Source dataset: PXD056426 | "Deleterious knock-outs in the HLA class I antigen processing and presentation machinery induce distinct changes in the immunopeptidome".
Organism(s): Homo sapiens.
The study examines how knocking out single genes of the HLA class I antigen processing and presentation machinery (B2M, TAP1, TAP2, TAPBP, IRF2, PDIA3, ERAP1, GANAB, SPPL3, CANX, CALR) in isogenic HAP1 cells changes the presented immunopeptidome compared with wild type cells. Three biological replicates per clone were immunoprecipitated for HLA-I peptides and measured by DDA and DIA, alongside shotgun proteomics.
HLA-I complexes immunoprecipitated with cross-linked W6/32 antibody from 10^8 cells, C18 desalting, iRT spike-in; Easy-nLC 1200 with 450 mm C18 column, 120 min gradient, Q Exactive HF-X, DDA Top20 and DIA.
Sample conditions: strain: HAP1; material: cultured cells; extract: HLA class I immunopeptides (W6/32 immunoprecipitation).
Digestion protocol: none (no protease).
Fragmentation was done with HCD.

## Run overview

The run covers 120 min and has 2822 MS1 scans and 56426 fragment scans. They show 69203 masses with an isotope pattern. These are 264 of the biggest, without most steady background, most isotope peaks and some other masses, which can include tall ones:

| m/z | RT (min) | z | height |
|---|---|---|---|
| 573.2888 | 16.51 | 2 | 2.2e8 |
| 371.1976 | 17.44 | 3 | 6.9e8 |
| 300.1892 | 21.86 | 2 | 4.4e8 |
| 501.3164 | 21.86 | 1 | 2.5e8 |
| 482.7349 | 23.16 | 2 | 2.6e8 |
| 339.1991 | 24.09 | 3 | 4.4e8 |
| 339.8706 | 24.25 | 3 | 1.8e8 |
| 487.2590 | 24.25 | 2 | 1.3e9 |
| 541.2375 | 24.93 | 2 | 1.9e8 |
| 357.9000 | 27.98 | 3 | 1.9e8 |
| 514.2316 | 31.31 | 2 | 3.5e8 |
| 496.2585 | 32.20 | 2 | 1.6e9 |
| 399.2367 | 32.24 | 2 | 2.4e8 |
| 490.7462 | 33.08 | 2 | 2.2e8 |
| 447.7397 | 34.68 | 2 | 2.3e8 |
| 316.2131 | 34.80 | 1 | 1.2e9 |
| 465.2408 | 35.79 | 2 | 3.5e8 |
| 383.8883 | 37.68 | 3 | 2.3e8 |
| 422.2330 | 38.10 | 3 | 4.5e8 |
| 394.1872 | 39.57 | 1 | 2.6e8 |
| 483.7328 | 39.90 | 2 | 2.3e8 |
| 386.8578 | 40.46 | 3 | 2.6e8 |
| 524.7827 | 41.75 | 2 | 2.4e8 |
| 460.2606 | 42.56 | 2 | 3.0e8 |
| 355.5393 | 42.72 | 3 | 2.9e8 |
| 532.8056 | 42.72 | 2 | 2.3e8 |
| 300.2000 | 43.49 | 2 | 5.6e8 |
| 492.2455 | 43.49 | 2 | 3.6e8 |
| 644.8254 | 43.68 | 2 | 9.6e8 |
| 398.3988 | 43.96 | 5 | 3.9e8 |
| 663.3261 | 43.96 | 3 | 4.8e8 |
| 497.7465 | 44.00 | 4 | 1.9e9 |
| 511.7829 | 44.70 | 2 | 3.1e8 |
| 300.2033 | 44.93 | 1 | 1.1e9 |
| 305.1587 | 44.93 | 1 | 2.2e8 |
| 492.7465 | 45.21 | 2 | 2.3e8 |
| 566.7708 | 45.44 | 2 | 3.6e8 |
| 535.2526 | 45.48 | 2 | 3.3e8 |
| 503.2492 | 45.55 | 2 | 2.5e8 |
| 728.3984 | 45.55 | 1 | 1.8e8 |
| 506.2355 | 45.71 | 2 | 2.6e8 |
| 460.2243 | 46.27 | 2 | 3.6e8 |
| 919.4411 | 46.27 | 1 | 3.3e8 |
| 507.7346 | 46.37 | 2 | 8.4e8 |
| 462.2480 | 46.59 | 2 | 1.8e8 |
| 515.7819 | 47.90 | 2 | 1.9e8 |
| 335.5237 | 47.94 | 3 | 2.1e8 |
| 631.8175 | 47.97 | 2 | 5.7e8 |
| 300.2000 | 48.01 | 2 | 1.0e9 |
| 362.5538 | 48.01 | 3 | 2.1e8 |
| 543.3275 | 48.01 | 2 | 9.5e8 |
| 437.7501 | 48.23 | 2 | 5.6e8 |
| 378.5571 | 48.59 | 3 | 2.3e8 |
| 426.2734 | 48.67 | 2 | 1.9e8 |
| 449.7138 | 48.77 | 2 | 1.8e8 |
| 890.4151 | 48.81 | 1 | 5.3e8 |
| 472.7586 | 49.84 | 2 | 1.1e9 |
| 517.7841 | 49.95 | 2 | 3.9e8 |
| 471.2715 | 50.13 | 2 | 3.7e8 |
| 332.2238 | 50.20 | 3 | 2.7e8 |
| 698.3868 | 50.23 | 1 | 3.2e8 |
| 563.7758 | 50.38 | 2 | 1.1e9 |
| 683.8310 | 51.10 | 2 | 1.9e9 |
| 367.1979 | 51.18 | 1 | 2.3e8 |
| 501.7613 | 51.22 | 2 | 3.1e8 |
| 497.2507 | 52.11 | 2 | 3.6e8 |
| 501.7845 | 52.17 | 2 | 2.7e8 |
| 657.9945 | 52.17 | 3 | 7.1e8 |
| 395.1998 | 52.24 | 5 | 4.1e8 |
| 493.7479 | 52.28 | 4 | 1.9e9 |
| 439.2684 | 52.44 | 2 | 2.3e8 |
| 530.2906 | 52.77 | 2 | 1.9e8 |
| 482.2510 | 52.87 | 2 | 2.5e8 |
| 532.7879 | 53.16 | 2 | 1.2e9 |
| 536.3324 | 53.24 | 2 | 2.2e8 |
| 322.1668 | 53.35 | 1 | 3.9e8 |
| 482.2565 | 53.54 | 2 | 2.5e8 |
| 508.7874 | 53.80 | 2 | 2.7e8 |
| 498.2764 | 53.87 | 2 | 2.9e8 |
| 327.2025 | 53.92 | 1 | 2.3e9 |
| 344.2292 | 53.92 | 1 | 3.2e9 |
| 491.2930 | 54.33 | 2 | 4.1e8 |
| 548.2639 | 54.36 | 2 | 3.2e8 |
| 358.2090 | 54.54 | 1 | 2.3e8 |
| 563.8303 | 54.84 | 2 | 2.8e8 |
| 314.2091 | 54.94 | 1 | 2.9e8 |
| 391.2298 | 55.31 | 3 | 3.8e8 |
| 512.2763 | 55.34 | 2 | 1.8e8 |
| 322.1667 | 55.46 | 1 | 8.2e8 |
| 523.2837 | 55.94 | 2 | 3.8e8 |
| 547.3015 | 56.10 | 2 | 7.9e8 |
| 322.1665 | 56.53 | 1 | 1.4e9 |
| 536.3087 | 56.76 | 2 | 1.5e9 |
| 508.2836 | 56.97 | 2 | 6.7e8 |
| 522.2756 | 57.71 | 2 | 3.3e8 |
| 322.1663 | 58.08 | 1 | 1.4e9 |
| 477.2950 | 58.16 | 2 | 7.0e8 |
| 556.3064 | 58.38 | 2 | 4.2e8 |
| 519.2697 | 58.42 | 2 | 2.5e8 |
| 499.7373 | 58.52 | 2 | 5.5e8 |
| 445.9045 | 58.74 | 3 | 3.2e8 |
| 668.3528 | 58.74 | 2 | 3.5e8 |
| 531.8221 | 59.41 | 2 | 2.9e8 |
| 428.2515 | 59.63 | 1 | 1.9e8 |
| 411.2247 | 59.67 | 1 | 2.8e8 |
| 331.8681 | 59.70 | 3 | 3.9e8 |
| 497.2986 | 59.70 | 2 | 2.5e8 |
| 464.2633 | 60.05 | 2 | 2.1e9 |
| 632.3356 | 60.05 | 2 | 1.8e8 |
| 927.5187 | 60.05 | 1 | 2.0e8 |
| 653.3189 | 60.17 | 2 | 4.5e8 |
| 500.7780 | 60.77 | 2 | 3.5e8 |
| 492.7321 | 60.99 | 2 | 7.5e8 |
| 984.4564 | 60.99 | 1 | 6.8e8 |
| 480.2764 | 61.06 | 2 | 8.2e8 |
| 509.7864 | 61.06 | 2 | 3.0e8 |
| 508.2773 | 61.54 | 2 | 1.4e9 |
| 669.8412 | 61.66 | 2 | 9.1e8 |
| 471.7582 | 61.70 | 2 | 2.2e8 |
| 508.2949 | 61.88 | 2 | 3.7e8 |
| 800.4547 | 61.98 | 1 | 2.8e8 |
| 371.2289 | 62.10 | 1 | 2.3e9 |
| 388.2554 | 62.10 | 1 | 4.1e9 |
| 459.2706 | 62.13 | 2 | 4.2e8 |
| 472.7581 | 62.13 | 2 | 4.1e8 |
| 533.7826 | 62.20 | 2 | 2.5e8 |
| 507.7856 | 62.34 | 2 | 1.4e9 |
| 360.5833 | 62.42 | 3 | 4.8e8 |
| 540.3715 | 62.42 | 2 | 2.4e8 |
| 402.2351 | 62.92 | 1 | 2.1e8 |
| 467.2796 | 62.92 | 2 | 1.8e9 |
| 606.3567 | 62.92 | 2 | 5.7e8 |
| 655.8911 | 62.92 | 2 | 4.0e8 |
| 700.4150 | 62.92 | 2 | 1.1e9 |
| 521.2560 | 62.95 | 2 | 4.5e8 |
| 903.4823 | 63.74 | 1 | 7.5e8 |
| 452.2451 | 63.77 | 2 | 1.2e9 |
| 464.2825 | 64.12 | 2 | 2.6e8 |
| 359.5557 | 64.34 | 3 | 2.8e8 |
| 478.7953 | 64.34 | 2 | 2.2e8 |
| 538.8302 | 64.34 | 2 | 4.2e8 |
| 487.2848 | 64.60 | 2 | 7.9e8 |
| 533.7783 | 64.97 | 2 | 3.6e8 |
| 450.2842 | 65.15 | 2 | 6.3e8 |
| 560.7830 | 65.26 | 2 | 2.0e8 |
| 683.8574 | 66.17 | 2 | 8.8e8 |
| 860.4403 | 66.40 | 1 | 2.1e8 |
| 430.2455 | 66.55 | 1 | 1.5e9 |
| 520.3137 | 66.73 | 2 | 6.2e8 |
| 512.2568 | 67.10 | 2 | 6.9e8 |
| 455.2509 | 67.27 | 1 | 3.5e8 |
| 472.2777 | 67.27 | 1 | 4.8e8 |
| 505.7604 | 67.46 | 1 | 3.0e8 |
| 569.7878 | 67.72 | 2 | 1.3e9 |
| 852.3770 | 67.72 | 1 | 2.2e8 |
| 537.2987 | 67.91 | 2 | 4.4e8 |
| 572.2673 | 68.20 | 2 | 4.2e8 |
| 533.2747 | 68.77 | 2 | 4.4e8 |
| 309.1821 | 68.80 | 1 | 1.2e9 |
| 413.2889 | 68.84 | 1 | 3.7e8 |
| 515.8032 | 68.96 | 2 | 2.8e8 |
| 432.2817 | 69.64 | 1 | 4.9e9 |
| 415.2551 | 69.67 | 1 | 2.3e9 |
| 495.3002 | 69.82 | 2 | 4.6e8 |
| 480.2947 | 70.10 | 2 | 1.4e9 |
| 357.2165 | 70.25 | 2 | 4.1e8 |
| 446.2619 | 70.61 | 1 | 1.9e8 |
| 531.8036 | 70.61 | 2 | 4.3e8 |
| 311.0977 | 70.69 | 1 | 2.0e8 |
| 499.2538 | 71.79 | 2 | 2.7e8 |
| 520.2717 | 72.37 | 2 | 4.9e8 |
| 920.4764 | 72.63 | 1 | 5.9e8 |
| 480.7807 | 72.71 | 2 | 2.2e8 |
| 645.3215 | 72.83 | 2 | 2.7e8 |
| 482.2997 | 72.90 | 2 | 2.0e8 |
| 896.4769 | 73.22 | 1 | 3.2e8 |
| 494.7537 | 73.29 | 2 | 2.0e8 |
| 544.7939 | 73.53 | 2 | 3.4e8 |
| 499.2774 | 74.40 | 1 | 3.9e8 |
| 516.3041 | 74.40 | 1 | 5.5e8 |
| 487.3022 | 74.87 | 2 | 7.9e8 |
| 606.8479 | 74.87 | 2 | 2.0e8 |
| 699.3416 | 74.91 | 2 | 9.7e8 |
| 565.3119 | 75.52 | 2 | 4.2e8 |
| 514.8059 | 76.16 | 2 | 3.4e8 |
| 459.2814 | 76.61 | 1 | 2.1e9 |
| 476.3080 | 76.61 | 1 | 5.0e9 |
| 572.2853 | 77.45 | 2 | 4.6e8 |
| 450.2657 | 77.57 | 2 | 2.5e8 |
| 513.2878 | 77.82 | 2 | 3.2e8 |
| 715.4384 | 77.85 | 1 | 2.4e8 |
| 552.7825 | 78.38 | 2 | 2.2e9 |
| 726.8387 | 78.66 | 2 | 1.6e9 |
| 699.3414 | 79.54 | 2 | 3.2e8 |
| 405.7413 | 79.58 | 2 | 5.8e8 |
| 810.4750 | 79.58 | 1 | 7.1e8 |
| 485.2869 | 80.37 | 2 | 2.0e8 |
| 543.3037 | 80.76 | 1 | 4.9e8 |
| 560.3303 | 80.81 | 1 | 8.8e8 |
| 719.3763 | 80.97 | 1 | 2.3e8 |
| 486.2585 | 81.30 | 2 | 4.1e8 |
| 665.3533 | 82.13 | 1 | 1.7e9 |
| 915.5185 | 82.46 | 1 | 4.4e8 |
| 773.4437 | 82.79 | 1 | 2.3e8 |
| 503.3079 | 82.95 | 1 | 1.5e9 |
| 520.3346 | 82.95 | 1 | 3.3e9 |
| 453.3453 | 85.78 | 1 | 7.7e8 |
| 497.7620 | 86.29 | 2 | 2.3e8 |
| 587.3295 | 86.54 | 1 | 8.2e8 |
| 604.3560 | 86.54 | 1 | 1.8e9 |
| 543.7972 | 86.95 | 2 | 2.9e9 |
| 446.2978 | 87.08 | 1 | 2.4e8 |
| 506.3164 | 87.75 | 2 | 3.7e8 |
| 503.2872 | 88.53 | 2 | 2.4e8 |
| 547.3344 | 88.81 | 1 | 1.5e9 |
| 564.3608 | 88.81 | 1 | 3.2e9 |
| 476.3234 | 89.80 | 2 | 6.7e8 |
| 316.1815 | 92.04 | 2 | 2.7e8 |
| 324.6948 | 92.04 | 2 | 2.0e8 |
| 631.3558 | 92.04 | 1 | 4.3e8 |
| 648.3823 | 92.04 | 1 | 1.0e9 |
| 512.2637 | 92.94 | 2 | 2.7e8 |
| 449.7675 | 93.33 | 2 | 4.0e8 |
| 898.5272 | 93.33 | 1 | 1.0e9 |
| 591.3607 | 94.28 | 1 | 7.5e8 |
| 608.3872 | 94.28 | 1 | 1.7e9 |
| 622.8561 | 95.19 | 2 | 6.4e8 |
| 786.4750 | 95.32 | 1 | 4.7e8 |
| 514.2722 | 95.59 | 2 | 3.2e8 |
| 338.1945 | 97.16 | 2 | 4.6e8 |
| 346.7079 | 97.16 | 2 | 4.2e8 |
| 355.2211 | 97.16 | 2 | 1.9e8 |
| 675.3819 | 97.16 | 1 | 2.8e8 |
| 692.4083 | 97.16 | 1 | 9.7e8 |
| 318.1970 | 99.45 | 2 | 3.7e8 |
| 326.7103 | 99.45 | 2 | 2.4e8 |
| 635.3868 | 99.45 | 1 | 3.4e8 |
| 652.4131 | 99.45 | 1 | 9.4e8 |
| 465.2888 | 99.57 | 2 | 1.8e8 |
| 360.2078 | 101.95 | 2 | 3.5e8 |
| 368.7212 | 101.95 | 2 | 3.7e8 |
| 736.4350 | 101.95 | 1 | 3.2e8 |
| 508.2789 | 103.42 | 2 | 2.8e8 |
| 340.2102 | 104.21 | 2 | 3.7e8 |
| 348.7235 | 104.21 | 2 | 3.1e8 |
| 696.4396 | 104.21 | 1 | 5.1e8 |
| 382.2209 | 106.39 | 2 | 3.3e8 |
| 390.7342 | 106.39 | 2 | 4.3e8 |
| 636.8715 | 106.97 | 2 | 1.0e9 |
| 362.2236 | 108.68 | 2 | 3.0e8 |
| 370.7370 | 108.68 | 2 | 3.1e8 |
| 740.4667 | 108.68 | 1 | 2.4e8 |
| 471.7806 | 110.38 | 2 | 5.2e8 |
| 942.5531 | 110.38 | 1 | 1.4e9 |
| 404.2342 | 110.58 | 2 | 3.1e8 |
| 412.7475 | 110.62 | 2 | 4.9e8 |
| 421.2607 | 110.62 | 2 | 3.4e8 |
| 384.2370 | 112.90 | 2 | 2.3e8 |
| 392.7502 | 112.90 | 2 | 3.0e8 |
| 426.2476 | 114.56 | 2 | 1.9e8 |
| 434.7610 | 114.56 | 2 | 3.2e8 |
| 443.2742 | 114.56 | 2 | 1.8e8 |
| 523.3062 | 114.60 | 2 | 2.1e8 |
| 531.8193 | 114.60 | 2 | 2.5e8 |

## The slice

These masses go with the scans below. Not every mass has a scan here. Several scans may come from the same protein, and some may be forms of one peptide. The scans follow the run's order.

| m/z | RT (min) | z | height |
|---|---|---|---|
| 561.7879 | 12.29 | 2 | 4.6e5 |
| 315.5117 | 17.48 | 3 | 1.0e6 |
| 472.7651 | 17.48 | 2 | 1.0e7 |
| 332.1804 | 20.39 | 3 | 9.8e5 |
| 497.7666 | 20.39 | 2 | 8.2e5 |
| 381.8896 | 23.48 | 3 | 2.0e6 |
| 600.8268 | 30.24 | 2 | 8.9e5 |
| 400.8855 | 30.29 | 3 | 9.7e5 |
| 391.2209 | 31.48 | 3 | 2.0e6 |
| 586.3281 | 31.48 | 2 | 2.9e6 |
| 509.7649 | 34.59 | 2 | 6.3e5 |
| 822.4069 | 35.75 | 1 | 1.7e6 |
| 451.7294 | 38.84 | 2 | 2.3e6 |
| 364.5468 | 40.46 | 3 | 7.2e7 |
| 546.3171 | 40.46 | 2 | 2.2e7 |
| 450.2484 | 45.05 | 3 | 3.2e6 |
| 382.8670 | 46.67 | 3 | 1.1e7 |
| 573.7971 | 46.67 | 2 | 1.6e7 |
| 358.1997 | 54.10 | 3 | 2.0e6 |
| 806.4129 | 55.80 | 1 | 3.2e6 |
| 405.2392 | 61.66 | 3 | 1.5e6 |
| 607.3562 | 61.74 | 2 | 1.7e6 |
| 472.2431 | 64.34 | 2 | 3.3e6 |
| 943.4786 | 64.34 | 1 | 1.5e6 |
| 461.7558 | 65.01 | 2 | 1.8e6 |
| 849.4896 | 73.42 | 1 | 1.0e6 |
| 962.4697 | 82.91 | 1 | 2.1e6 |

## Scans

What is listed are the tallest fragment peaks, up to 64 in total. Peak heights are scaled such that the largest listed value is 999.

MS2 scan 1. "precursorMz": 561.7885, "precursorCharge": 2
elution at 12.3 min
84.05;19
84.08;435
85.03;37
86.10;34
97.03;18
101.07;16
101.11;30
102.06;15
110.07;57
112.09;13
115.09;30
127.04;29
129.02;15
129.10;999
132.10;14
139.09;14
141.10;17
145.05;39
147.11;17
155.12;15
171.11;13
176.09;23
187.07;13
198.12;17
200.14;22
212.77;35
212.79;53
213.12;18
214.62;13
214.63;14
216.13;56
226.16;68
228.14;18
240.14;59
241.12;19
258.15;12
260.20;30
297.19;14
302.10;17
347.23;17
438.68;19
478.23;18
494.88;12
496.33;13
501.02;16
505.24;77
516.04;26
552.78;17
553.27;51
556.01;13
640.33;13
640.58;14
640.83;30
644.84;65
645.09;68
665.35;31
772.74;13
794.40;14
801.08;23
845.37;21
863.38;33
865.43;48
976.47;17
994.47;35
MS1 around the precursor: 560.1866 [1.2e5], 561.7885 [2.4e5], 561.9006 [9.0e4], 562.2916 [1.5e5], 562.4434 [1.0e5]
Explained peaks:
132.10: y1
260.20: y2
347.23: y3
665.35: y7
794.40: y8
865.43: y9
994.47: y10
258.15: b2
863.38: b9
976.47: y10-H2O
240.14: b2-H2O
241.12: b2-NH3
845.37: b9-H2O
101.11: a1
552.78: precursor-H2O²⁺
553.27: precursor-NH3²⁺
84.05: Imm-E-H2O
84.08: Imm-K-NH3
86.10: Imm-L/I
102.06: Imm-E
Possible sequences: {"KEAEGSSSSKL": 0.99}

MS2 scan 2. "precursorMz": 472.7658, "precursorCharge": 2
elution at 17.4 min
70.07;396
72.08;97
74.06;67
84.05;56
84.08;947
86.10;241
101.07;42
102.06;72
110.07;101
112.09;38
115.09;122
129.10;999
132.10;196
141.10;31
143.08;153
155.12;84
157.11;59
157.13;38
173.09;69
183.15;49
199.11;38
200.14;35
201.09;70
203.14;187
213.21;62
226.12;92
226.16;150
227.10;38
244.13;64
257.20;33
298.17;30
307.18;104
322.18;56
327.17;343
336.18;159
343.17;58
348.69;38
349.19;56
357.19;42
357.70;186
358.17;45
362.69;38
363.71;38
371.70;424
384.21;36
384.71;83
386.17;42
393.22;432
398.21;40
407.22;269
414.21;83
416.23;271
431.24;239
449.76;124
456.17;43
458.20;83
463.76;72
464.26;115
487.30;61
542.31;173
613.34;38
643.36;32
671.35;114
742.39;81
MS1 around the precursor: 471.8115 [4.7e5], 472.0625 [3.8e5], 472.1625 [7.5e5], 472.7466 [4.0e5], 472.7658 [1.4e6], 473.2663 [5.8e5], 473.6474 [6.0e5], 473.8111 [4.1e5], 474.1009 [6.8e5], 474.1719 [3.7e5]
Explained peaks:
132.10: y1
203.14: y2
357.19: b3
414.21: b4
542.31: b5
671.35: b6
336.18: b6²⁺
742.39: b7
371.70: b7²⁺
407.22: b8²⁺
327.17: b6-H2O²⁺
362.69: b7-H2O²⁺
398.21: b8-H2O²⁺
643.36: a6
463.76: precursor-H2O²⁺
84.05: Imm-E-H2O
84.08: Imm-K-NH3
86.10: Imm-L/I
102.06: Imm-E
112.09: Imm-R-NH3
Possible sequences: {"REAGKEAAL": 0.99}

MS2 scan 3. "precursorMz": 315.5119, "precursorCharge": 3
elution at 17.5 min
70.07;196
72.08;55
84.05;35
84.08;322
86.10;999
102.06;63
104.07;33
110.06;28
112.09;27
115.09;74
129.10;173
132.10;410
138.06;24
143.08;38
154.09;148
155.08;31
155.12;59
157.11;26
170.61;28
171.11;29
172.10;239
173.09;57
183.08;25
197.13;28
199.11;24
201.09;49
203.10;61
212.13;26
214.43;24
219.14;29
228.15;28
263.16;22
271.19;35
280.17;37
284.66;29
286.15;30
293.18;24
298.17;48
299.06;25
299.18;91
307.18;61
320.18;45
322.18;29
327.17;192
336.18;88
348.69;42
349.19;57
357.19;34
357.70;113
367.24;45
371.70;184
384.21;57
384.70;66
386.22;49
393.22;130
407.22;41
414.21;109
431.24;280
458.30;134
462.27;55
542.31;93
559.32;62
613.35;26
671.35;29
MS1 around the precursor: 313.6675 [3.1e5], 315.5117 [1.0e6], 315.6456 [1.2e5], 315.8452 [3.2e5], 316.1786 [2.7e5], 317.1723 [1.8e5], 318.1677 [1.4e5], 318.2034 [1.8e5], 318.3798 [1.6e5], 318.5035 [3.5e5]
The same neutral mass as scan 2, at another charge and at about the same time. Shared peaks include that scan's b3, b4, b5, b6, b6²⁺, b7²⁺, b8²⁺ and y1.
Explained peaks:
132.10: y1
286.15: b2
357.19: b3
414.21: b4
542.31: b5
671.35: b6
336.18: b6²⁺
371.70: b7²⁺
407.22: b8²⁺
327.17: b6-H2O²⁺
386.22: a4
84.05: Imm-E-H2O
84.08: Imm-K-NH3
86.10: Imm-L/I
102.06: Imm-E
112.09: Imm-R-NH3
Possible sequences: {"REAGKEAAL": 0.99}

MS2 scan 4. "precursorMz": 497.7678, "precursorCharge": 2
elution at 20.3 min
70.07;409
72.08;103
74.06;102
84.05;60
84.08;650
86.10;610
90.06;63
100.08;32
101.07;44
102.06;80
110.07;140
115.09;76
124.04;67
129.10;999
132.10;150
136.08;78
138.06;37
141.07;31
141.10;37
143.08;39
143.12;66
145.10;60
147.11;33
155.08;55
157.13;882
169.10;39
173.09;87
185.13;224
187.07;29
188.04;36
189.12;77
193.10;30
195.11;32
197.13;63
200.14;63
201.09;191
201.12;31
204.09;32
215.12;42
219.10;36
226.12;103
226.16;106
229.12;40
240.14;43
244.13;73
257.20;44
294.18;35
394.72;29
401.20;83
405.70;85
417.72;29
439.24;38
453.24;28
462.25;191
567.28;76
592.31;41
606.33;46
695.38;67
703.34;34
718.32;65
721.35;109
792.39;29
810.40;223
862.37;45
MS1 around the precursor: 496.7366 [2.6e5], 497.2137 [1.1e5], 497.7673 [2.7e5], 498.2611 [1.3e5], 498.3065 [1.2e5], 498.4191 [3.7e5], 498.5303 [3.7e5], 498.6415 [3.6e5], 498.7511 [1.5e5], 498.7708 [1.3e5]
Explained peaks:
90.06: y1
219.10: y2
567.28: y5
695.38: y6
810.40: y7
405.70: y7²⁺
462.25: y8²⁺
185.13: b2
453.24: b8²⁺
201.09: y2-H2O
792.39: y7-H2O
157.13: a2
84.05: Imm-E-H2O
84.08: Imm-K-NH3
86.10: Imm-L/I
102.06: Imm-E
136.08: Imm-Y
Possible sequences: {"ALDKKGYEA": 0.99}

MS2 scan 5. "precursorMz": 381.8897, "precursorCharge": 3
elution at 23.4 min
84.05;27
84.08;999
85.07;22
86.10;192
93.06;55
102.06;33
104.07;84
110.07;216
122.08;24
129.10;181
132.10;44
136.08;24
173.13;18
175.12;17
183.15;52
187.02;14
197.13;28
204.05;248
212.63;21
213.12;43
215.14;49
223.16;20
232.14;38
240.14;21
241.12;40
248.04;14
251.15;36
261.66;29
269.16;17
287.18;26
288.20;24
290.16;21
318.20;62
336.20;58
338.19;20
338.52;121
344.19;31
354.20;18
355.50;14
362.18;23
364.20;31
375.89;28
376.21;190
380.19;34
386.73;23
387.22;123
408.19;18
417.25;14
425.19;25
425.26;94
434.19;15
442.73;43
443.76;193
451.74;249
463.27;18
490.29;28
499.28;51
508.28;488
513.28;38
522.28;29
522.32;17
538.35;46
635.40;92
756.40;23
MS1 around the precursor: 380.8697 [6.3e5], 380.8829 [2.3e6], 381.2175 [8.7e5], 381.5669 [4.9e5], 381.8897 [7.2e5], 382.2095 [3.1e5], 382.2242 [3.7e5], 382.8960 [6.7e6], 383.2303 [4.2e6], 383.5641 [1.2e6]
Explained peaks:
132.10: y1
288.20: y2
417.25: y3
287.18: y4²⁺
387.22: y6²⁺
443.76: y7²⁺
508.28: y8²⁺
756.40: y6-NH3
499.28: y8-H2O²⁺
240.14: b2-H2O
241.12: b2-NH3
354.20: b3-NH3
212.63: b4-H2O²⁺
213.12: b4-NH3²⁺
375.89: precursor-H2O³⁺
376.21: precursor-NH3³⁺
84.05: Imm-E-H2O
84.08: Imm-K-NH3
86.10: Imm-L/I
102.06: Imm-E
Possible sequences: {"KELAERERL": 0.99}

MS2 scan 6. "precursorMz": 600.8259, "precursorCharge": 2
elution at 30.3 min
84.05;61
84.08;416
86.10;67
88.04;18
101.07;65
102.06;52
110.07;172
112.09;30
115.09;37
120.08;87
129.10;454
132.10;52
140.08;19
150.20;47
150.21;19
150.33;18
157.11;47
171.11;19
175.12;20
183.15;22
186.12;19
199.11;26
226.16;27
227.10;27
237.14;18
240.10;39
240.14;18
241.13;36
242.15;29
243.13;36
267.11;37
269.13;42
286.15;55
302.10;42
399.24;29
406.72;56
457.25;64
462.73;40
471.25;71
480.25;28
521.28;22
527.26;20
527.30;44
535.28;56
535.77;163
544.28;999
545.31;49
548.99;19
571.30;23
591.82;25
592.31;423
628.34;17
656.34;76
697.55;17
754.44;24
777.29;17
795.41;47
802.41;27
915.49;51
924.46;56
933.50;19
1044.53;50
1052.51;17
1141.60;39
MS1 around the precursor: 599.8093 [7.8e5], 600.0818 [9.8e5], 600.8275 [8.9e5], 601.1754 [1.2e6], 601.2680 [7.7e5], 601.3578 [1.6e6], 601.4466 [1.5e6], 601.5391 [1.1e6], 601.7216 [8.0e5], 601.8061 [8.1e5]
Explained peaks:
132.10: y1
545.31: y4
802.41: y6
915.49: y7
1044.53: y8
286.15: b2
399.24: b3
527.30: b4
656.34: b5
406.72: b6²⁺
471.25: b7²⁺
535.28: b8²⁺
242.15: y2-H2O
243.13: y2-NH3
269.13: b2-NH3
795.41: b6-NH3
924.46: b7-NH3
462.73: b7-NH3²⁺
1052.51: b8-NH3
628.34: a5
591.82: precursor-H2O²⁺
592.31: precursor-NH3²⁺
84.05: Imm-E-H2O
86.10: Imm-L/I
101.07: Imm-Q
102.06: Imm-E
112.09: Imm-R-NH3
Possible sequences: {"RELQEREQL": 0.99}

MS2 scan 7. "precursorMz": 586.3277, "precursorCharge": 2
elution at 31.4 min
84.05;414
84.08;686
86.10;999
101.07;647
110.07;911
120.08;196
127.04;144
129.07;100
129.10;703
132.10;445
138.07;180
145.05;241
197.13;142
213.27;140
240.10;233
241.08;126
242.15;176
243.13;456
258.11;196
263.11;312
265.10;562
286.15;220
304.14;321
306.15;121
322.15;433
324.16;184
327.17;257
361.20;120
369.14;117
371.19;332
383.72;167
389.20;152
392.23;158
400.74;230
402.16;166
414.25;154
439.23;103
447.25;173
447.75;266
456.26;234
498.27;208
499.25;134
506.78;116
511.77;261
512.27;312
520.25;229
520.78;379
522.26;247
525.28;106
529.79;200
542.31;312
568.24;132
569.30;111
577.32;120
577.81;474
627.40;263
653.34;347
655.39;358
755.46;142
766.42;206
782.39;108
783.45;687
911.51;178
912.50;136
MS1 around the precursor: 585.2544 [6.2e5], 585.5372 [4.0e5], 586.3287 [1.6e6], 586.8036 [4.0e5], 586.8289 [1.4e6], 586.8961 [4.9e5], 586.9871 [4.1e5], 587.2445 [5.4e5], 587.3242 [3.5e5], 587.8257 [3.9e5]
Explained peaks:
132.10: y1
389.20: y3
286.15: b2
414.25: b3
542.31: b4
655.39: b5
783.45: b6
392.23: b6²⁺
911.51: b7
456.26: b7²⁺
520.78: b8²⁺
243.13: y2-H2O
371.19: y3-H2O
499.25: y4-H2O
525.28: b4-NH3
766.42: b6-NH3
383.72: b6-NH3²⁺
447.25: b7-H2O²⁺
447.75: b7-NH3²⁺
511.77: b8-H2O²⁺
512.27: b8-NH3²⁺
627.40: a5
755.46: a6
577.32: precursor-H2O²⁺
577.81: precursor-NH3²⁺
240.10: int. QE-H2O
242.15: int. QL
258.11: int. QE
498.27: int. QLQQ
84.05: Imm-E-H2O
84.08: Imm-K-NH3
86.10: Imm-L/I
101.07: Imm-Q
Possible sequences: {"REKQLQQEL": 0.99}

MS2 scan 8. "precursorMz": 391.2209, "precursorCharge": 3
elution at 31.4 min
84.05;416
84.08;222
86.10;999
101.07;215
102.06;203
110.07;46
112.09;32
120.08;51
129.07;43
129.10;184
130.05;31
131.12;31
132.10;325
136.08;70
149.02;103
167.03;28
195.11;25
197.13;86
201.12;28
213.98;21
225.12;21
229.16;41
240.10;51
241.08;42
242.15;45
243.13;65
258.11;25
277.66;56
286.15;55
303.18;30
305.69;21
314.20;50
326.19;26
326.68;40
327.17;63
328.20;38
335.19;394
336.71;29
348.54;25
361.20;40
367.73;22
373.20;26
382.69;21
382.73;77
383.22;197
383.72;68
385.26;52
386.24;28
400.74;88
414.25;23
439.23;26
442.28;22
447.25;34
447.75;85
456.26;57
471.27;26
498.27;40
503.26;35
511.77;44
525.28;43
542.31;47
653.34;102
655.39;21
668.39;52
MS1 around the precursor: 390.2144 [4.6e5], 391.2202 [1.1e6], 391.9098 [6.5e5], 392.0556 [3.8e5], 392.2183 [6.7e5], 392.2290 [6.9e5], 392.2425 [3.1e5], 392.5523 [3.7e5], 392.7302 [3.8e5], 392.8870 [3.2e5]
Same neutral mass as scan 7, at another charge and at about the same time. Shared peaks include scan 7's b2, b3, b4, b5, b7²⁺ and y1.
Explained peaks:
132.10: y1
286.15: b2
414.25: b3
542.31: b4
655.39: b5
328.20: b5²⁺
456.26: b7²⁺
243.13: y2-H2O
525.28: b4-NH3
383.22: b6-H2O²⁺
383.72: b6-NH3²⁺
447.25: b7-H2O²⁺
447.75: b7-NH3²⁺
511.77: b8-H2O²⁺
498.27: int. QLQQ
84.05: Imm-E-H2O
84.08: Imm-K-NH3
86.10: Imm-L/I
101.07: Imm-Q
102.06: Imm-E
112.09: Imm-R-NH3
Possible sequences: {"REKQLQQEL": 0.99}

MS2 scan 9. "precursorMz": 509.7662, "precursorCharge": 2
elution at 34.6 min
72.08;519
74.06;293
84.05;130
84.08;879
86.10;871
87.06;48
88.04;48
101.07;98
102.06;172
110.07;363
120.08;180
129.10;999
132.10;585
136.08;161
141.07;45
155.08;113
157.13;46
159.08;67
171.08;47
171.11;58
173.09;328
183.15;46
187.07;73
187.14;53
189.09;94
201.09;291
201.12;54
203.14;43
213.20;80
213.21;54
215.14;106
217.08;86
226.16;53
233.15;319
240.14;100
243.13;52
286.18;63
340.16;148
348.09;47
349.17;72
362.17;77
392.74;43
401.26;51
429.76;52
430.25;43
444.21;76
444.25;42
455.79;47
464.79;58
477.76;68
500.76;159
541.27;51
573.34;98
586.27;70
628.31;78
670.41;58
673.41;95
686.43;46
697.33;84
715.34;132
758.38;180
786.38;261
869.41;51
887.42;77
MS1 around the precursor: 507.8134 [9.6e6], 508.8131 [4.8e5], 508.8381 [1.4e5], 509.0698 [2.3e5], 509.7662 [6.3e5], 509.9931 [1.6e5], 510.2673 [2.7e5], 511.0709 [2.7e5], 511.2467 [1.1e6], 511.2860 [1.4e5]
Explained peaks: none made
Possible sequences: unknown

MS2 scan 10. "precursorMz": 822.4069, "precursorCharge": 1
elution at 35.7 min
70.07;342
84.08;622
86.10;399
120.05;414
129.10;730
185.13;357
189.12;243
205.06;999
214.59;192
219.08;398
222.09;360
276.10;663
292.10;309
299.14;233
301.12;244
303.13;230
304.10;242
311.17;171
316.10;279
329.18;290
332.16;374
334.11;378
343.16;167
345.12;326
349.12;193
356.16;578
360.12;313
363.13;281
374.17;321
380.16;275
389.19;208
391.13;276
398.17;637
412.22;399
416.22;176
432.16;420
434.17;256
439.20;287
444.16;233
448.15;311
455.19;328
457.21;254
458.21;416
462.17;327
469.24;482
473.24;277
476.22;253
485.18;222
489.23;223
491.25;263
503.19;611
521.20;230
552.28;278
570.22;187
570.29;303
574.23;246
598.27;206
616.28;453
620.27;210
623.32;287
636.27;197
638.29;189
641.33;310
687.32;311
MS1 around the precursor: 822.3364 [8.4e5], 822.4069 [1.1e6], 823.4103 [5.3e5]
Explained peaks:
189.12: y2
491.25: y6
638.29: y7
185.13: b2
332.16: b3
389.19: b4
476.22: b5
329.18: y4-H2O
416.22: y5-H2O
473.24: y6-H2O
620.27: y7-H2O
412.22: b5-CH4SO
458.21: b5-H2O
469.24: b6-CH4SO
570.29: b7-CH4SO
616.28: b7-H2O
641.33: b8-CH4SO
687.32: b8-H2O
276.10: int. AM(+15.99)G
292.10: int. M(+15.99)GS
303.13: int. GSGT
349.12: int. M(+15.99)GSG
363.13: int. AM(+15.99)GS
86.10: Imm-L/I
Possible sequences: {"IAM(+15.99)GSGTAV": 0.99}
Further peaks fit a co-eluting peptide: GEM(+15.99)GAGDGL/1 at m/z 822.33, with b3 334.11, b4 391.13, b5 462.17, y6 489.23, y7 636.27

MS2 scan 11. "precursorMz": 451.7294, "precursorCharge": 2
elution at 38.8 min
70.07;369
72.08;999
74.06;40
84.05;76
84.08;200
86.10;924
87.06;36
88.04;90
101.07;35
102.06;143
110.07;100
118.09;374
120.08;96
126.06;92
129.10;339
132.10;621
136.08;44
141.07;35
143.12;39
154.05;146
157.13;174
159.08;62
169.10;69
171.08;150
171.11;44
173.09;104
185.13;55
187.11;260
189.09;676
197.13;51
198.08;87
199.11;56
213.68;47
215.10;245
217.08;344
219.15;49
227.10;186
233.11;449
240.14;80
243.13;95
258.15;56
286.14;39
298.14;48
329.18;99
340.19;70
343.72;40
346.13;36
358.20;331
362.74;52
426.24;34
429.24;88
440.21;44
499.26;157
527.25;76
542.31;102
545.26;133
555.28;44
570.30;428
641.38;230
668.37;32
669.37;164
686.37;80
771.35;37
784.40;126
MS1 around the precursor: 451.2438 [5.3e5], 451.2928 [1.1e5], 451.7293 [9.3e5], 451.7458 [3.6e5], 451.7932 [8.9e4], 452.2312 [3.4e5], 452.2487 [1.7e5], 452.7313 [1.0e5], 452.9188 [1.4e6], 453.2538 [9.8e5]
Explained peaks:
132.10: y1
358.20: y3
429.24: y4
686.37: y6
217.08: b2
346.13: b3
545.26: b5
771.35: b7
243.13: y2-H2O
340.19: y3-H2O
668.37: y6-H2O
527.25: b5-H2O
189.09: a2
298.14: int. APE
329.18: int. EKA
426.24: int. EKAP
70.07: Imm-P
84.05: Imm-E-H2O
84.08: Imm-K-NH3
86.10: Imm-L/I
102.06: Imm-E
Possible sequences: {"SEEKAPEL": 0.99}

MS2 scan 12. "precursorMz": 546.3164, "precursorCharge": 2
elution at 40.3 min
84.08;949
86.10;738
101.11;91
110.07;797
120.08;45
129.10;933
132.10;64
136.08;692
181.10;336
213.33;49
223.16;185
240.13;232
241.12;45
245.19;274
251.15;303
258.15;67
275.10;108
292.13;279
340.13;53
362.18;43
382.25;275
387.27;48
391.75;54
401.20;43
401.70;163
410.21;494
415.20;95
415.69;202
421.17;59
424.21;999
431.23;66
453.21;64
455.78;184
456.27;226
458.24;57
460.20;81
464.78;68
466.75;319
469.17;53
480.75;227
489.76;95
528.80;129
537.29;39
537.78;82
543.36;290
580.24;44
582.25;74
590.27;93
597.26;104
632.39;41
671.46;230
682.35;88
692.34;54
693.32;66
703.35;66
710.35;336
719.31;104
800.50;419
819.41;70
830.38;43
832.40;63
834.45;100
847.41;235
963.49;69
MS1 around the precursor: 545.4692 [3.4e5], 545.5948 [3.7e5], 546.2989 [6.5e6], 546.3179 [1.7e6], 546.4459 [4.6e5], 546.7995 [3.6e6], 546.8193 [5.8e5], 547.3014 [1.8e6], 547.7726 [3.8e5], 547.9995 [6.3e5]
Explained peaks:
132.10: y1
387.27: y3
543.36: y5
671.46: y6
800.50: y7
464.78: y8²⁺
292.13: b2
421.17: b3
431.23: b7²⁺
391.75: y7-H2O²⁺
455.78: y8-H2O²⁺
456.27: y8-NH3²⁺
275.10: b2-NH3
84.08: Imm-K-NH3
86.10: Imm-L/I
101.11: Imm-K
136.08: Imm-Y
Possible sequences: {"YQEKGVRVL": 0.99}
Further peaks fit a co-eluting peptide: KESDHIHII/2 at m/z 546.30, with y2 245.19, b2 258.15, y3 382.25, b4 460.20, b5 597.26, y5 632.39, b6 710.35, y7 834.45, b7 847.41, y8 963.49

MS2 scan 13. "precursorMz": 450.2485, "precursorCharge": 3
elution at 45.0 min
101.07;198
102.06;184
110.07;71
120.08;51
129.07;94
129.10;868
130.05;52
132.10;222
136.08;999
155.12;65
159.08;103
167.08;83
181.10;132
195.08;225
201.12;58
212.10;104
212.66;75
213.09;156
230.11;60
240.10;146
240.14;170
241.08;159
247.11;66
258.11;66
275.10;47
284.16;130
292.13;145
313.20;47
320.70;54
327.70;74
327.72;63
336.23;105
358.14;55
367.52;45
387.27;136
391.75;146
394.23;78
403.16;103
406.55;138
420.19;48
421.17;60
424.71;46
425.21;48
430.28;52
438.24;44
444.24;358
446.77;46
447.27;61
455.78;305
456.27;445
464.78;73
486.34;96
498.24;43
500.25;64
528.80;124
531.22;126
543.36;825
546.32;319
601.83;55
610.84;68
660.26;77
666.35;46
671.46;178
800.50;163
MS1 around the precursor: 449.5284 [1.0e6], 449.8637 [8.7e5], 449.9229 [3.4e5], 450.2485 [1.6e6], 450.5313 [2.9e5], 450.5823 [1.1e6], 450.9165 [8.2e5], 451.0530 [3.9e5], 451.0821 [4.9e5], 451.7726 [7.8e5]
Compared with scan 12, the neutral mass is about 257.11 Da heavier. Recurring here: that scan's y1, y3, y5, y6, y7 and y8²⁺.
Explained peaks:
132.10: y1
387.27: y3
486.34: y4
543.36: y5
671.46: y6
336.23: y6²⁺
800.50: y7
464.78: y8²⁺
546.32: y9²⁺
610.84: y10²⁺
258.11: b2
421.17: b3
327.72: y6-NH3²⁺
391.75: y7-H2O²⁺
455.78: y8-H2O²⁺
456.27: y8-NH3²⁺
601.83: y10-H2O²⁺
240.10: b2-H2O
241.08: b2-NH3
403.16: b3-H2O
531.22: b4-H2O
660.26: b5-H2O
101.07: a1
230.11: a2
444.24: precursor-H2O³⁺
292.13: int. YQ
313.20: int. GVR
102.06: Imm-E
136.08: Imm-Y
Possible sequences: {"QEYQEKGVRVL": 0.99}

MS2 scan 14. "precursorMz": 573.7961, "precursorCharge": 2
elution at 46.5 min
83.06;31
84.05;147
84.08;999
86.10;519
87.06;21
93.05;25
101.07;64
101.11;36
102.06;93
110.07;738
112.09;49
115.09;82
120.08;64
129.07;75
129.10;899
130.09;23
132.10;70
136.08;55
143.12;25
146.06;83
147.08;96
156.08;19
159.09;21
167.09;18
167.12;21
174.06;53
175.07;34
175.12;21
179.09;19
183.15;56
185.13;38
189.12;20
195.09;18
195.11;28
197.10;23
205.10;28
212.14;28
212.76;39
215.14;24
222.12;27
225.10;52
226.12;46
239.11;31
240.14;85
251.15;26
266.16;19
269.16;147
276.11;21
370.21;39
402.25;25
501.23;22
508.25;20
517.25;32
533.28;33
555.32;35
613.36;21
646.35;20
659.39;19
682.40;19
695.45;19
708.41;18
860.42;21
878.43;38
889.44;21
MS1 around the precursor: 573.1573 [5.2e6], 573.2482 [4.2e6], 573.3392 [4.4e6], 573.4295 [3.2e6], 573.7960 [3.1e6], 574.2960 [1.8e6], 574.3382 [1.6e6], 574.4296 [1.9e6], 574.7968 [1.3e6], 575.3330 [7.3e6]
Explained peaks:
132.10: y1
269.16: y2
370.21: y3
533.28: y4
646.35: y5
889.44: y7
501.23: b4
878.43: b7
508.25: b8²⁺
251.15: y2-H2O
240.14: b2-H2O
860.42: b7-H2O
101.11: a1
84.05: Imm-E-H2O
84.08: Imm-K-NH3
86.10: Imm-L/I
101.07: Imm-Q
102.06: Imm-E
110.07: Imm-H
136.08: Imm-Y
Possible sequences: {"KEQDIYTHL": 0.99}

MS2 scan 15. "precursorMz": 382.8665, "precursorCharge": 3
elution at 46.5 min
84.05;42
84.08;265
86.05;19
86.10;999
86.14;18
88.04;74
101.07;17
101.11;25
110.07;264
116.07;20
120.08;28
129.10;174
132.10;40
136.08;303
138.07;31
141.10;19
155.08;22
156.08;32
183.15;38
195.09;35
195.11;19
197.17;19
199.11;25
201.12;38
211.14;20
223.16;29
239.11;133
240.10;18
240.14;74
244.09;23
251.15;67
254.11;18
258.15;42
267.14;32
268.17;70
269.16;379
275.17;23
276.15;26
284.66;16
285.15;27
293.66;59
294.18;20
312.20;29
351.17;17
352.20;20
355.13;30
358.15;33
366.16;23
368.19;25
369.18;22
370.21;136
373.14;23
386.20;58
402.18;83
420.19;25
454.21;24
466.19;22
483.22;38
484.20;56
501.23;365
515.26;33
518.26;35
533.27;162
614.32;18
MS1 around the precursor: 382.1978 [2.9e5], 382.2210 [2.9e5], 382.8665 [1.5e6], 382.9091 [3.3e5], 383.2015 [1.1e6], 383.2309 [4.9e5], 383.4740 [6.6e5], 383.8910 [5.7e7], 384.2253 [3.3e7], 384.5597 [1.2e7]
The same neutral mass as scan 14, at another charge and at about the same time. Shared peaks include scan 14's b4, y1, y2, y3 and y4.
Explained peaks:
132.10: y1
269.16: y2
370.21: y3
533.27: y4
267.14: y4²⁺
258.15: b2
386.20: b3
501.23: b4
614.32: b5
251.15: y2-H2O
352.20: y3-H2O
515.26: y4-H2O
240.14: b2-H2O
368.19: b3-H2O
369.18: b3-NH3
483.22: b4-H2O
484.20: b4-NH3
101.11: a1
239.11: int. TH
244.09: int. QD
355.13: int. EQD-H2O
373.14: int. EQD
402.18: int. YTH
84.05: Imm-E-H2O
84.08: Imm-K-NH3
86.10: Imm-L/I
88.04: Imm-D
101.07: Imm-Q
110.07: Imm-H
136.08: Imm-Y
Possible sequences: {"KEQDIYTHL": 0.99}

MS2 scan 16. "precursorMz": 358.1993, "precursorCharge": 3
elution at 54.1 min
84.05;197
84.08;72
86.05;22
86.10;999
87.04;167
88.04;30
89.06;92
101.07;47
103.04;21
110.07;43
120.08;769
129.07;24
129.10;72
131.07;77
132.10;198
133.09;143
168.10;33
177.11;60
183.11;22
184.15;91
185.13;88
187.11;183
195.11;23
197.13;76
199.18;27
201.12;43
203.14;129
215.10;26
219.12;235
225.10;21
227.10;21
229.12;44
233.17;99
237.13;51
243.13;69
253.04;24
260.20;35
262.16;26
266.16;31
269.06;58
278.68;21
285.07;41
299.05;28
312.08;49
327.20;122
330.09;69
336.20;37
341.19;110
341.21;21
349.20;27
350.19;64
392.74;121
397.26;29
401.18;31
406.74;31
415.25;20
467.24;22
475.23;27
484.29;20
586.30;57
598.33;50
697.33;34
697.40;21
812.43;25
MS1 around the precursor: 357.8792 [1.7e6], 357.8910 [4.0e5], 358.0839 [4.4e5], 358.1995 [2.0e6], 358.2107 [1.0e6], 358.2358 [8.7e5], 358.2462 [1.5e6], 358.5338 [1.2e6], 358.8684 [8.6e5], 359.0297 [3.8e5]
Explained peaks:
132.10: y1
260.20: y2
397.26: y3
484.29: y4
598.33: y5
697.40: y6
349.20: y6²⁺
812.43: y7
233.17: a2
187.11: int. DV-CO
201.12: int. LD-CO
215.10: int. DV
225.10: int. SH
229.12: int. LD
266.16: int. HK
467.24: int. NSHK
84.08: Imm-K-NH3
86.10: Imm-L/I
88.04: Imm-D
110.07: Imm-H
120.08: Imm-F
Possible sequences: {"FLDVNSHKI": 0.99}

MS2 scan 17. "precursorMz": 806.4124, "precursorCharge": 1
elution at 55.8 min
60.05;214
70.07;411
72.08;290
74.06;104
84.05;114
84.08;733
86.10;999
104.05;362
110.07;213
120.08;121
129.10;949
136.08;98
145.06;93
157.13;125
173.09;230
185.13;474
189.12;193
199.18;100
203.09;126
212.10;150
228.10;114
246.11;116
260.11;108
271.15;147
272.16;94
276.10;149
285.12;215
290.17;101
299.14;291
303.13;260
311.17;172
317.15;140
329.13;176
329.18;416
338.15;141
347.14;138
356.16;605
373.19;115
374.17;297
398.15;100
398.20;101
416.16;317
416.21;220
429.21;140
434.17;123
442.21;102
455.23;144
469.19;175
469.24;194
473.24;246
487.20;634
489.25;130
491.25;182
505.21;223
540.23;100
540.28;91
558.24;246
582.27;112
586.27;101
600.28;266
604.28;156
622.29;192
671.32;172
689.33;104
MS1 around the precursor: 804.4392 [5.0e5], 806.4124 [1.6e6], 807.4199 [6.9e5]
Relative to scan 10, the neutral mass is about 15.99 Da lighter. Shared peaks include that scan's b2, y2 and y6. Moved by the same mass: scan 10's b4 to 373.19, y7 to 622.29.
Explained peaks:
189.12: y2
290.17: y3
491.25: y6
622.29: y7
185.13: b2
373.19: b4
689.33: b8
272.16: y3-H2O
329.18: y4-H2O
416.21: y5-H2O
473.24: y6-H2O
604.28: y7-H2O
442.21: b5-H2O
600.28: b7-H2O
671.32: b8-H2O
157.13: a2
228.10: int. SGT-H2O
246.11: int. SGT
260.11: int. AMG
276.10: int. MGS
303.13: int. GSGT
317.15: int. SGTA
347.14: int. AMGS
60.05: Imm-S
72.08: Imm-V
74.06: Imm-T
86.10: Imm-L/I
104.05: Imm-M
Possible sequences: {"IAMGSGTAV": 0.99}

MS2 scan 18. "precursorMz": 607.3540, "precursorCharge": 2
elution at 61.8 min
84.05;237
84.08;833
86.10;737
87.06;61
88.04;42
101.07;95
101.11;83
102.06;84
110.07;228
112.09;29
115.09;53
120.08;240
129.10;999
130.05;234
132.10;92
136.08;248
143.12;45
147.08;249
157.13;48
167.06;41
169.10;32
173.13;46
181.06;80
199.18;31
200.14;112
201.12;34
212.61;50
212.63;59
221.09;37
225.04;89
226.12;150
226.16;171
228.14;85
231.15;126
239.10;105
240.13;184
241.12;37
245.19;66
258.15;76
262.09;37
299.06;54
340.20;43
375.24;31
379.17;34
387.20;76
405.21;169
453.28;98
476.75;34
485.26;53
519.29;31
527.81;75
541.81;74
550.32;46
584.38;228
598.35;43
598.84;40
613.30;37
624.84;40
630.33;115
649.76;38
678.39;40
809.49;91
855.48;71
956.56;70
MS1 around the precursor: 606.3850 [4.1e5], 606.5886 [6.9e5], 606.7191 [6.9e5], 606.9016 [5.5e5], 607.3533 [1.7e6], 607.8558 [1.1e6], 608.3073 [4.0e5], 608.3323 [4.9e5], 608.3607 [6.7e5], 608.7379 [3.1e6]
Explained peaks:
132.10: y1
245.19: y2
584.38: y5
809.49: y7
956.56: y8
258.15: b2
405.21: b3
630.33: b5
855.48: b7
485.26: b8²⁺
541.81: b9²⁺
240.13: b2-H2O
241.12: b2-NH3
387.20: b3-H2O
613.30: b5-NH3
476.75: b8-NH3²⁺
101.11: a1
598.35: precursor-H2O²⁺
598.84: precursor-NH3²⁺
340.20: int. PKN
453.28: int. PKNL
678.39: int. PQPKNL
84.05: Imm-E-H2O
84.08: Imm-K-NH3
86.10: Imm-L/I
87.06: Imm-N
101.07: Imm-Q
102.06: Imm-E
120.08: Imm-F
Possible sequences: {"KEFPQPKNLL": 0.99}

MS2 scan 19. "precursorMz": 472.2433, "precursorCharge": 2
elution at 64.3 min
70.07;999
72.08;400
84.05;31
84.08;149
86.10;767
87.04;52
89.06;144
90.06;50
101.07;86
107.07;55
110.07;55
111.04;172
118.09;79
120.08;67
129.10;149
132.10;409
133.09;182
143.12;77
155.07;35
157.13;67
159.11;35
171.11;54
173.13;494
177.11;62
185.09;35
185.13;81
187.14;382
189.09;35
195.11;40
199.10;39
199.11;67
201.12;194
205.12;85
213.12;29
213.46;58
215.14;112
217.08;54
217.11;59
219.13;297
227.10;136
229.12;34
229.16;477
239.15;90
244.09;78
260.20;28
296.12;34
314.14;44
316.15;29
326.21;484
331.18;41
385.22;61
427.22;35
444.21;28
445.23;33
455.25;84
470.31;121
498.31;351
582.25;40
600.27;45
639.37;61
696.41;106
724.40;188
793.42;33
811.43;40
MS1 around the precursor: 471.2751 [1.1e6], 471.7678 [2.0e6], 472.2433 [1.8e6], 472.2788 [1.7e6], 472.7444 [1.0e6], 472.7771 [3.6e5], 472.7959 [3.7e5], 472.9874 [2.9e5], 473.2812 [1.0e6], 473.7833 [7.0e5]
Explained peaks:
132.10: y1
229.16: y2
326.21: y3
201.12: b2
316.15: b3
444.21: b4
600.27: b6-H2O
173.13: a2
185.09: int. SP
195.11: int. PP
229.12: int. LD
244.09: int. DQ
70.07: Imm-P
84.05: Imm-Q-NH3
86.10: Imm-L/I
101.07: Imm-Q
Possible sequences: {"SLDQSSPPL": 0.99}

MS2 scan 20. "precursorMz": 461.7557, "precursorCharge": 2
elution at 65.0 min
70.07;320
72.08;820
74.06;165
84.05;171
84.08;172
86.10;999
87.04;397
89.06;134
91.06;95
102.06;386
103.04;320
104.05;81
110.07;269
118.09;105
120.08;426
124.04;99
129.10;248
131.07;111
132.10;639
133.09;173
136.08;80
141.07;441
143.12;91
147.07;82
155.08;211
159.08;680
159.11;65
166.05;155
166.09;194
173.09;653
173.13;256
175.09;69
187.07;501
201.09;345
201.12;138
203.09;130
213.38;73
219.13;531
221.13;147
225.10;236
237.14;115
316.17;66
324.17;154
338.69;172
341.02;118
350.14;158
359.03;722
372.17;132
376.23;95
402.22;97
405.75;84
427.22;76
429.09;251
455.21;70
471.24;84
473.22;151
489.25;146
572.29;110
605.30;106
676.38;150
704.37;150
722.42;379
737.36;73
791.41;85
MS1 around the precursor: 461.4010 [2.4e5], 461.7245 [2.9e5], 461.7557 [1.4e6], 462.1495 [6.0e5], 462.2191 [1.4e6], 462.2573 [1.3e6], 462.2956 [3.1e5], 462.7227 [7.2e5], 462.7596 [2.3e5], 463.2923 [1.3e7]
Explained peaks:
132.10: y1
219.13: y2
722.42: y6
201.09: b2
605.30: b5
704.37: b6
791.41: b7
201.12: y2-H2O
173.09: a2
676.38: a6
72.08: Imm-V
74.06: Imm-T
84.05: Imm-E-H2O
86.10: Imm-L/I
102.06: Imm-E
120.08: Imm-F
Possible sequences: {"AEFRTVSL": 0.90}

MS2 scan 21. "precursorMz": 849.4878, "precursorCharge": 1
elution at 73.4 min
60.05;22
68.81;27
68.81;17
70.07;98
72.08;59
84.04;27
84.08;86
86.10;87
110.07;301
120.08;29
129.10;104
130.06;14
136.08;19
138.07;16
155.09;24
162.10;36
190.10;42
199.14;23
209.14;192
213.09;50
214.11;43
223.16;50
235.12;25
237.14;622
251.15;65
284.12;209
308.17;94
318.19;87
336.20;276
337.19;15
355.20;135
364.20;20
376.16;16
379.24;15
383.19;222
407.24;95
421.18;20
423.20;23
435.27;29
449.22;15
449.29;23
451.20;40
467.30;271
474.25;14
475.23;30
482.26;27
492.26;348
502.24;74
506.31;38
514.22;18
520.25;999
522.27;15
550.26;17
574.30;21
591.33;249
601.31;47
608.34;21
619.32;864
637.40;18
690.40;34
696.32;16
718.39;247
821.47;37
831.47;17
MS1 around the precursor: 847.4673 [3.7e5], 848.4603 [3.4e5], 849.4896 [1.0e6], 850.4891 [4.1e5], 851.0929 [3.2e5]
Explained peaks:
467.30: y4
637.40: y6
213.09: b2
284.12: b3
383.19: b4
520.25: b5
619.32: b6
718.39: b7
449.29: y4-H2O
502.24: b5-H2O
601.31: b6-H2O
355.20: a4
492.26: a5
591.33: a6
690.40: a7
831.47: precursor-H2O
199.14: int. VV
209.14: int. VH-CO
237.14: int. VH
308.17: int. AVH
336.20: int. VHV
407.24: int. AVHV
423.20: int. DAVH
435.27: int. VHVV
70.07: Imm-P
72.08: Imm-V
86.10: Imm-L/I
110.07: Imm-H
Possible sequences: {"PDAVHVVL": 0.99}

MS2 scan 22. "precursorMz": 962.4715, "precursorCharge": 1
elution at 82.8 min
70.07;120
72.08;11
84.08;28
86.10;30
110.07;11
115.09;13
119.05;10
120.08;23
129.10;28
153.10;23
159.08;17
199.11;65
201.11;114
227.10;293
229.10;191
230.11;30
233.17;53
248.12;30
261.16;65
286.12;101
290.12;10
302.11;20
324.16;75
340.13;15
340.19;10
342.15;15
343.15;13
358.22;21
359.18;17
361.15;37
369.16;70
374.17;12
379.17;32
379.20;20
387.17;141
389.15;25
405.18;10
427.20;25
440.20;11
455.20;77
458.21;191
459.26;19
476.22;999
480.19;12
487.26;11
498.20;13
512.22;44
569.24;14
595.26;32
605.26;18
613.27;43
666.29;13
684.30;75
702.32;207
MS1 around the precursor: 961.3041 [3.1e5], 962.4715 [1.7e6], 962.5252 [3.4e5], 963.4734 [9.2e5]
Explained peaks:
248.12: y3
379.17: y4
476.22: y5
605.26: y6
702.32: y7
261.16: b2
358.22: b3
487.26: b4
230.11: y3-H2O
361.15: y4-H2O
458.21: y5-H2O
684.30: y7-H2O
233.17: a2
459.26: a4
159.08: int. GT
199.11: int. PE-CO
201.11: int. PM-CO
227.10: int. PE
229.10: int. PM
286.12: int. PMG
290.12: int. MGT
324.16: int. PEP
340.19: int. LPE
387.17: int. PMGT
455.20: int. PEPM
512.22: int. PEPMG
613.27: int. PEPMGT
70.07: Imm-P
86.10: Imm-L/I
120.08: Imm-F
Possible sequences: {"FLPEPMGTA": 0.99}

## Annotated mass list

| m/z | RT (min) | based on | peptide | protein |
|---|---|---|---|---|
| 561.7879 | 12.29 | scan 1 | KEAEGSSSSKL | MED12 |
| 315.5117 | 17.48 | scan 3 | REAGKEAAL | NCAPH |
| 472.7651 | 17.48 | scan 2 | REAGKEAAL | NCAPH |
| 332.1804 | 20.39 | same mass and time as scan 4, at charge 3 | ALDKKGYEA | PYGL |
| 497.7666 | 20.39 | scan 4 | ALDKKGYEA | PYGL |
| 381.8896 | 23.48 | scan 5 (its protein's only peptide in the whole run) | KELAERERL | DIAPH3 (rests on one peptide) |
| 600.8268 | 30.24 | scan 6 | RELQEREQL | CDK5RAP2 |
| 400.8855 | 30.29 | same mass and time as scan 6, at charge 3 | RELQEREQL | CDK5RAP2 |
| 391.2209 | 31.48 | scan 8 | REKQLQQEL | HDAC9 |
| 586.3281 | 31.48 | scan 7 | REKQLQQEL | HDAC9 |
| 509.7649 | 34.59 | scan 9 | not assigned | - |
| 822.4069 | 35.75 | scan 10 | IAM(+15.99)GSGTAV | ATP2A2 (or a close relative) |
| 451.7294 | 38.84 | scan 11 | SEEKAPEL | ZFAND5 |
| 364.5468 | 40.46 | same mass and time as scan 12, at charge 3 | YQEKGVRVL | ACTR2 |
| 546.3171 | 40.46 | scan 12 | YQEKGVRVL | ACTR2 |
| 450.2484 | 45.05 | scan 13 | QEYQEKGVRVL | ACTR2 |
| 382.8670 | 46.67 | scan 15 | KEQDIYTHL | CDK5RAP2 |
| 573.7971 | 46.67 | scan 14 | KEQDIYTHL | CDK5RAP2 |
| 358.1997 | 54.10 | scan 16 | FLDVNSHKI | TUBGCP5 |
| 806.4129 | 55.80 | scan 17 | IAMGSGTAV | ATP2A2 (or a close relative) |
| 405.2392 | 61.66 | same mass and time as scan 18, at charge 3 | KEFPQPKNLL | DHX30 |
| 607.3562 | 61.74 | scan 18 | KEFPQPKNLL | DHX30 |
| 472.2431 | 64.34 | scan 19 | SLDQSSPPL | HDAC9 |
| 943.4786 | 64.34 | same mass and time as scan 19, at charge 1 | SLDQSSPPL | HDAC9 |
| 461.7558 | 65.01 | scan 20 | AEFRTVSL | ADGRV1 |
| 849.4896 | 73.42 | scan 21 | PDAVHVVL | GATD1 |
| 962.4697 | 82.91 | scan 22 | FLPEPMGTA | BSG |

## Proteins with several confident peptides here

- Scans 6, 14 and 15: 2 peptides of CDK5 regulatory subunit-associated protein 2 (CDK5RAP2, Q96SN8). These scans cover residues 115-123 and 559-567 of its 1893 residues.
- Scans 7, 8 and 19: 2 peptides of Histone deacetylase 9 (HDAC9, Q9UKV0). These scans cover residues 42-50 and 184-192 of its 1011 residues.
- Scans 12 and 13: 2 peptides of Actin-related protein 2 (ACTR2, P61160). These scans cover residues 376-386 of its 394 residues.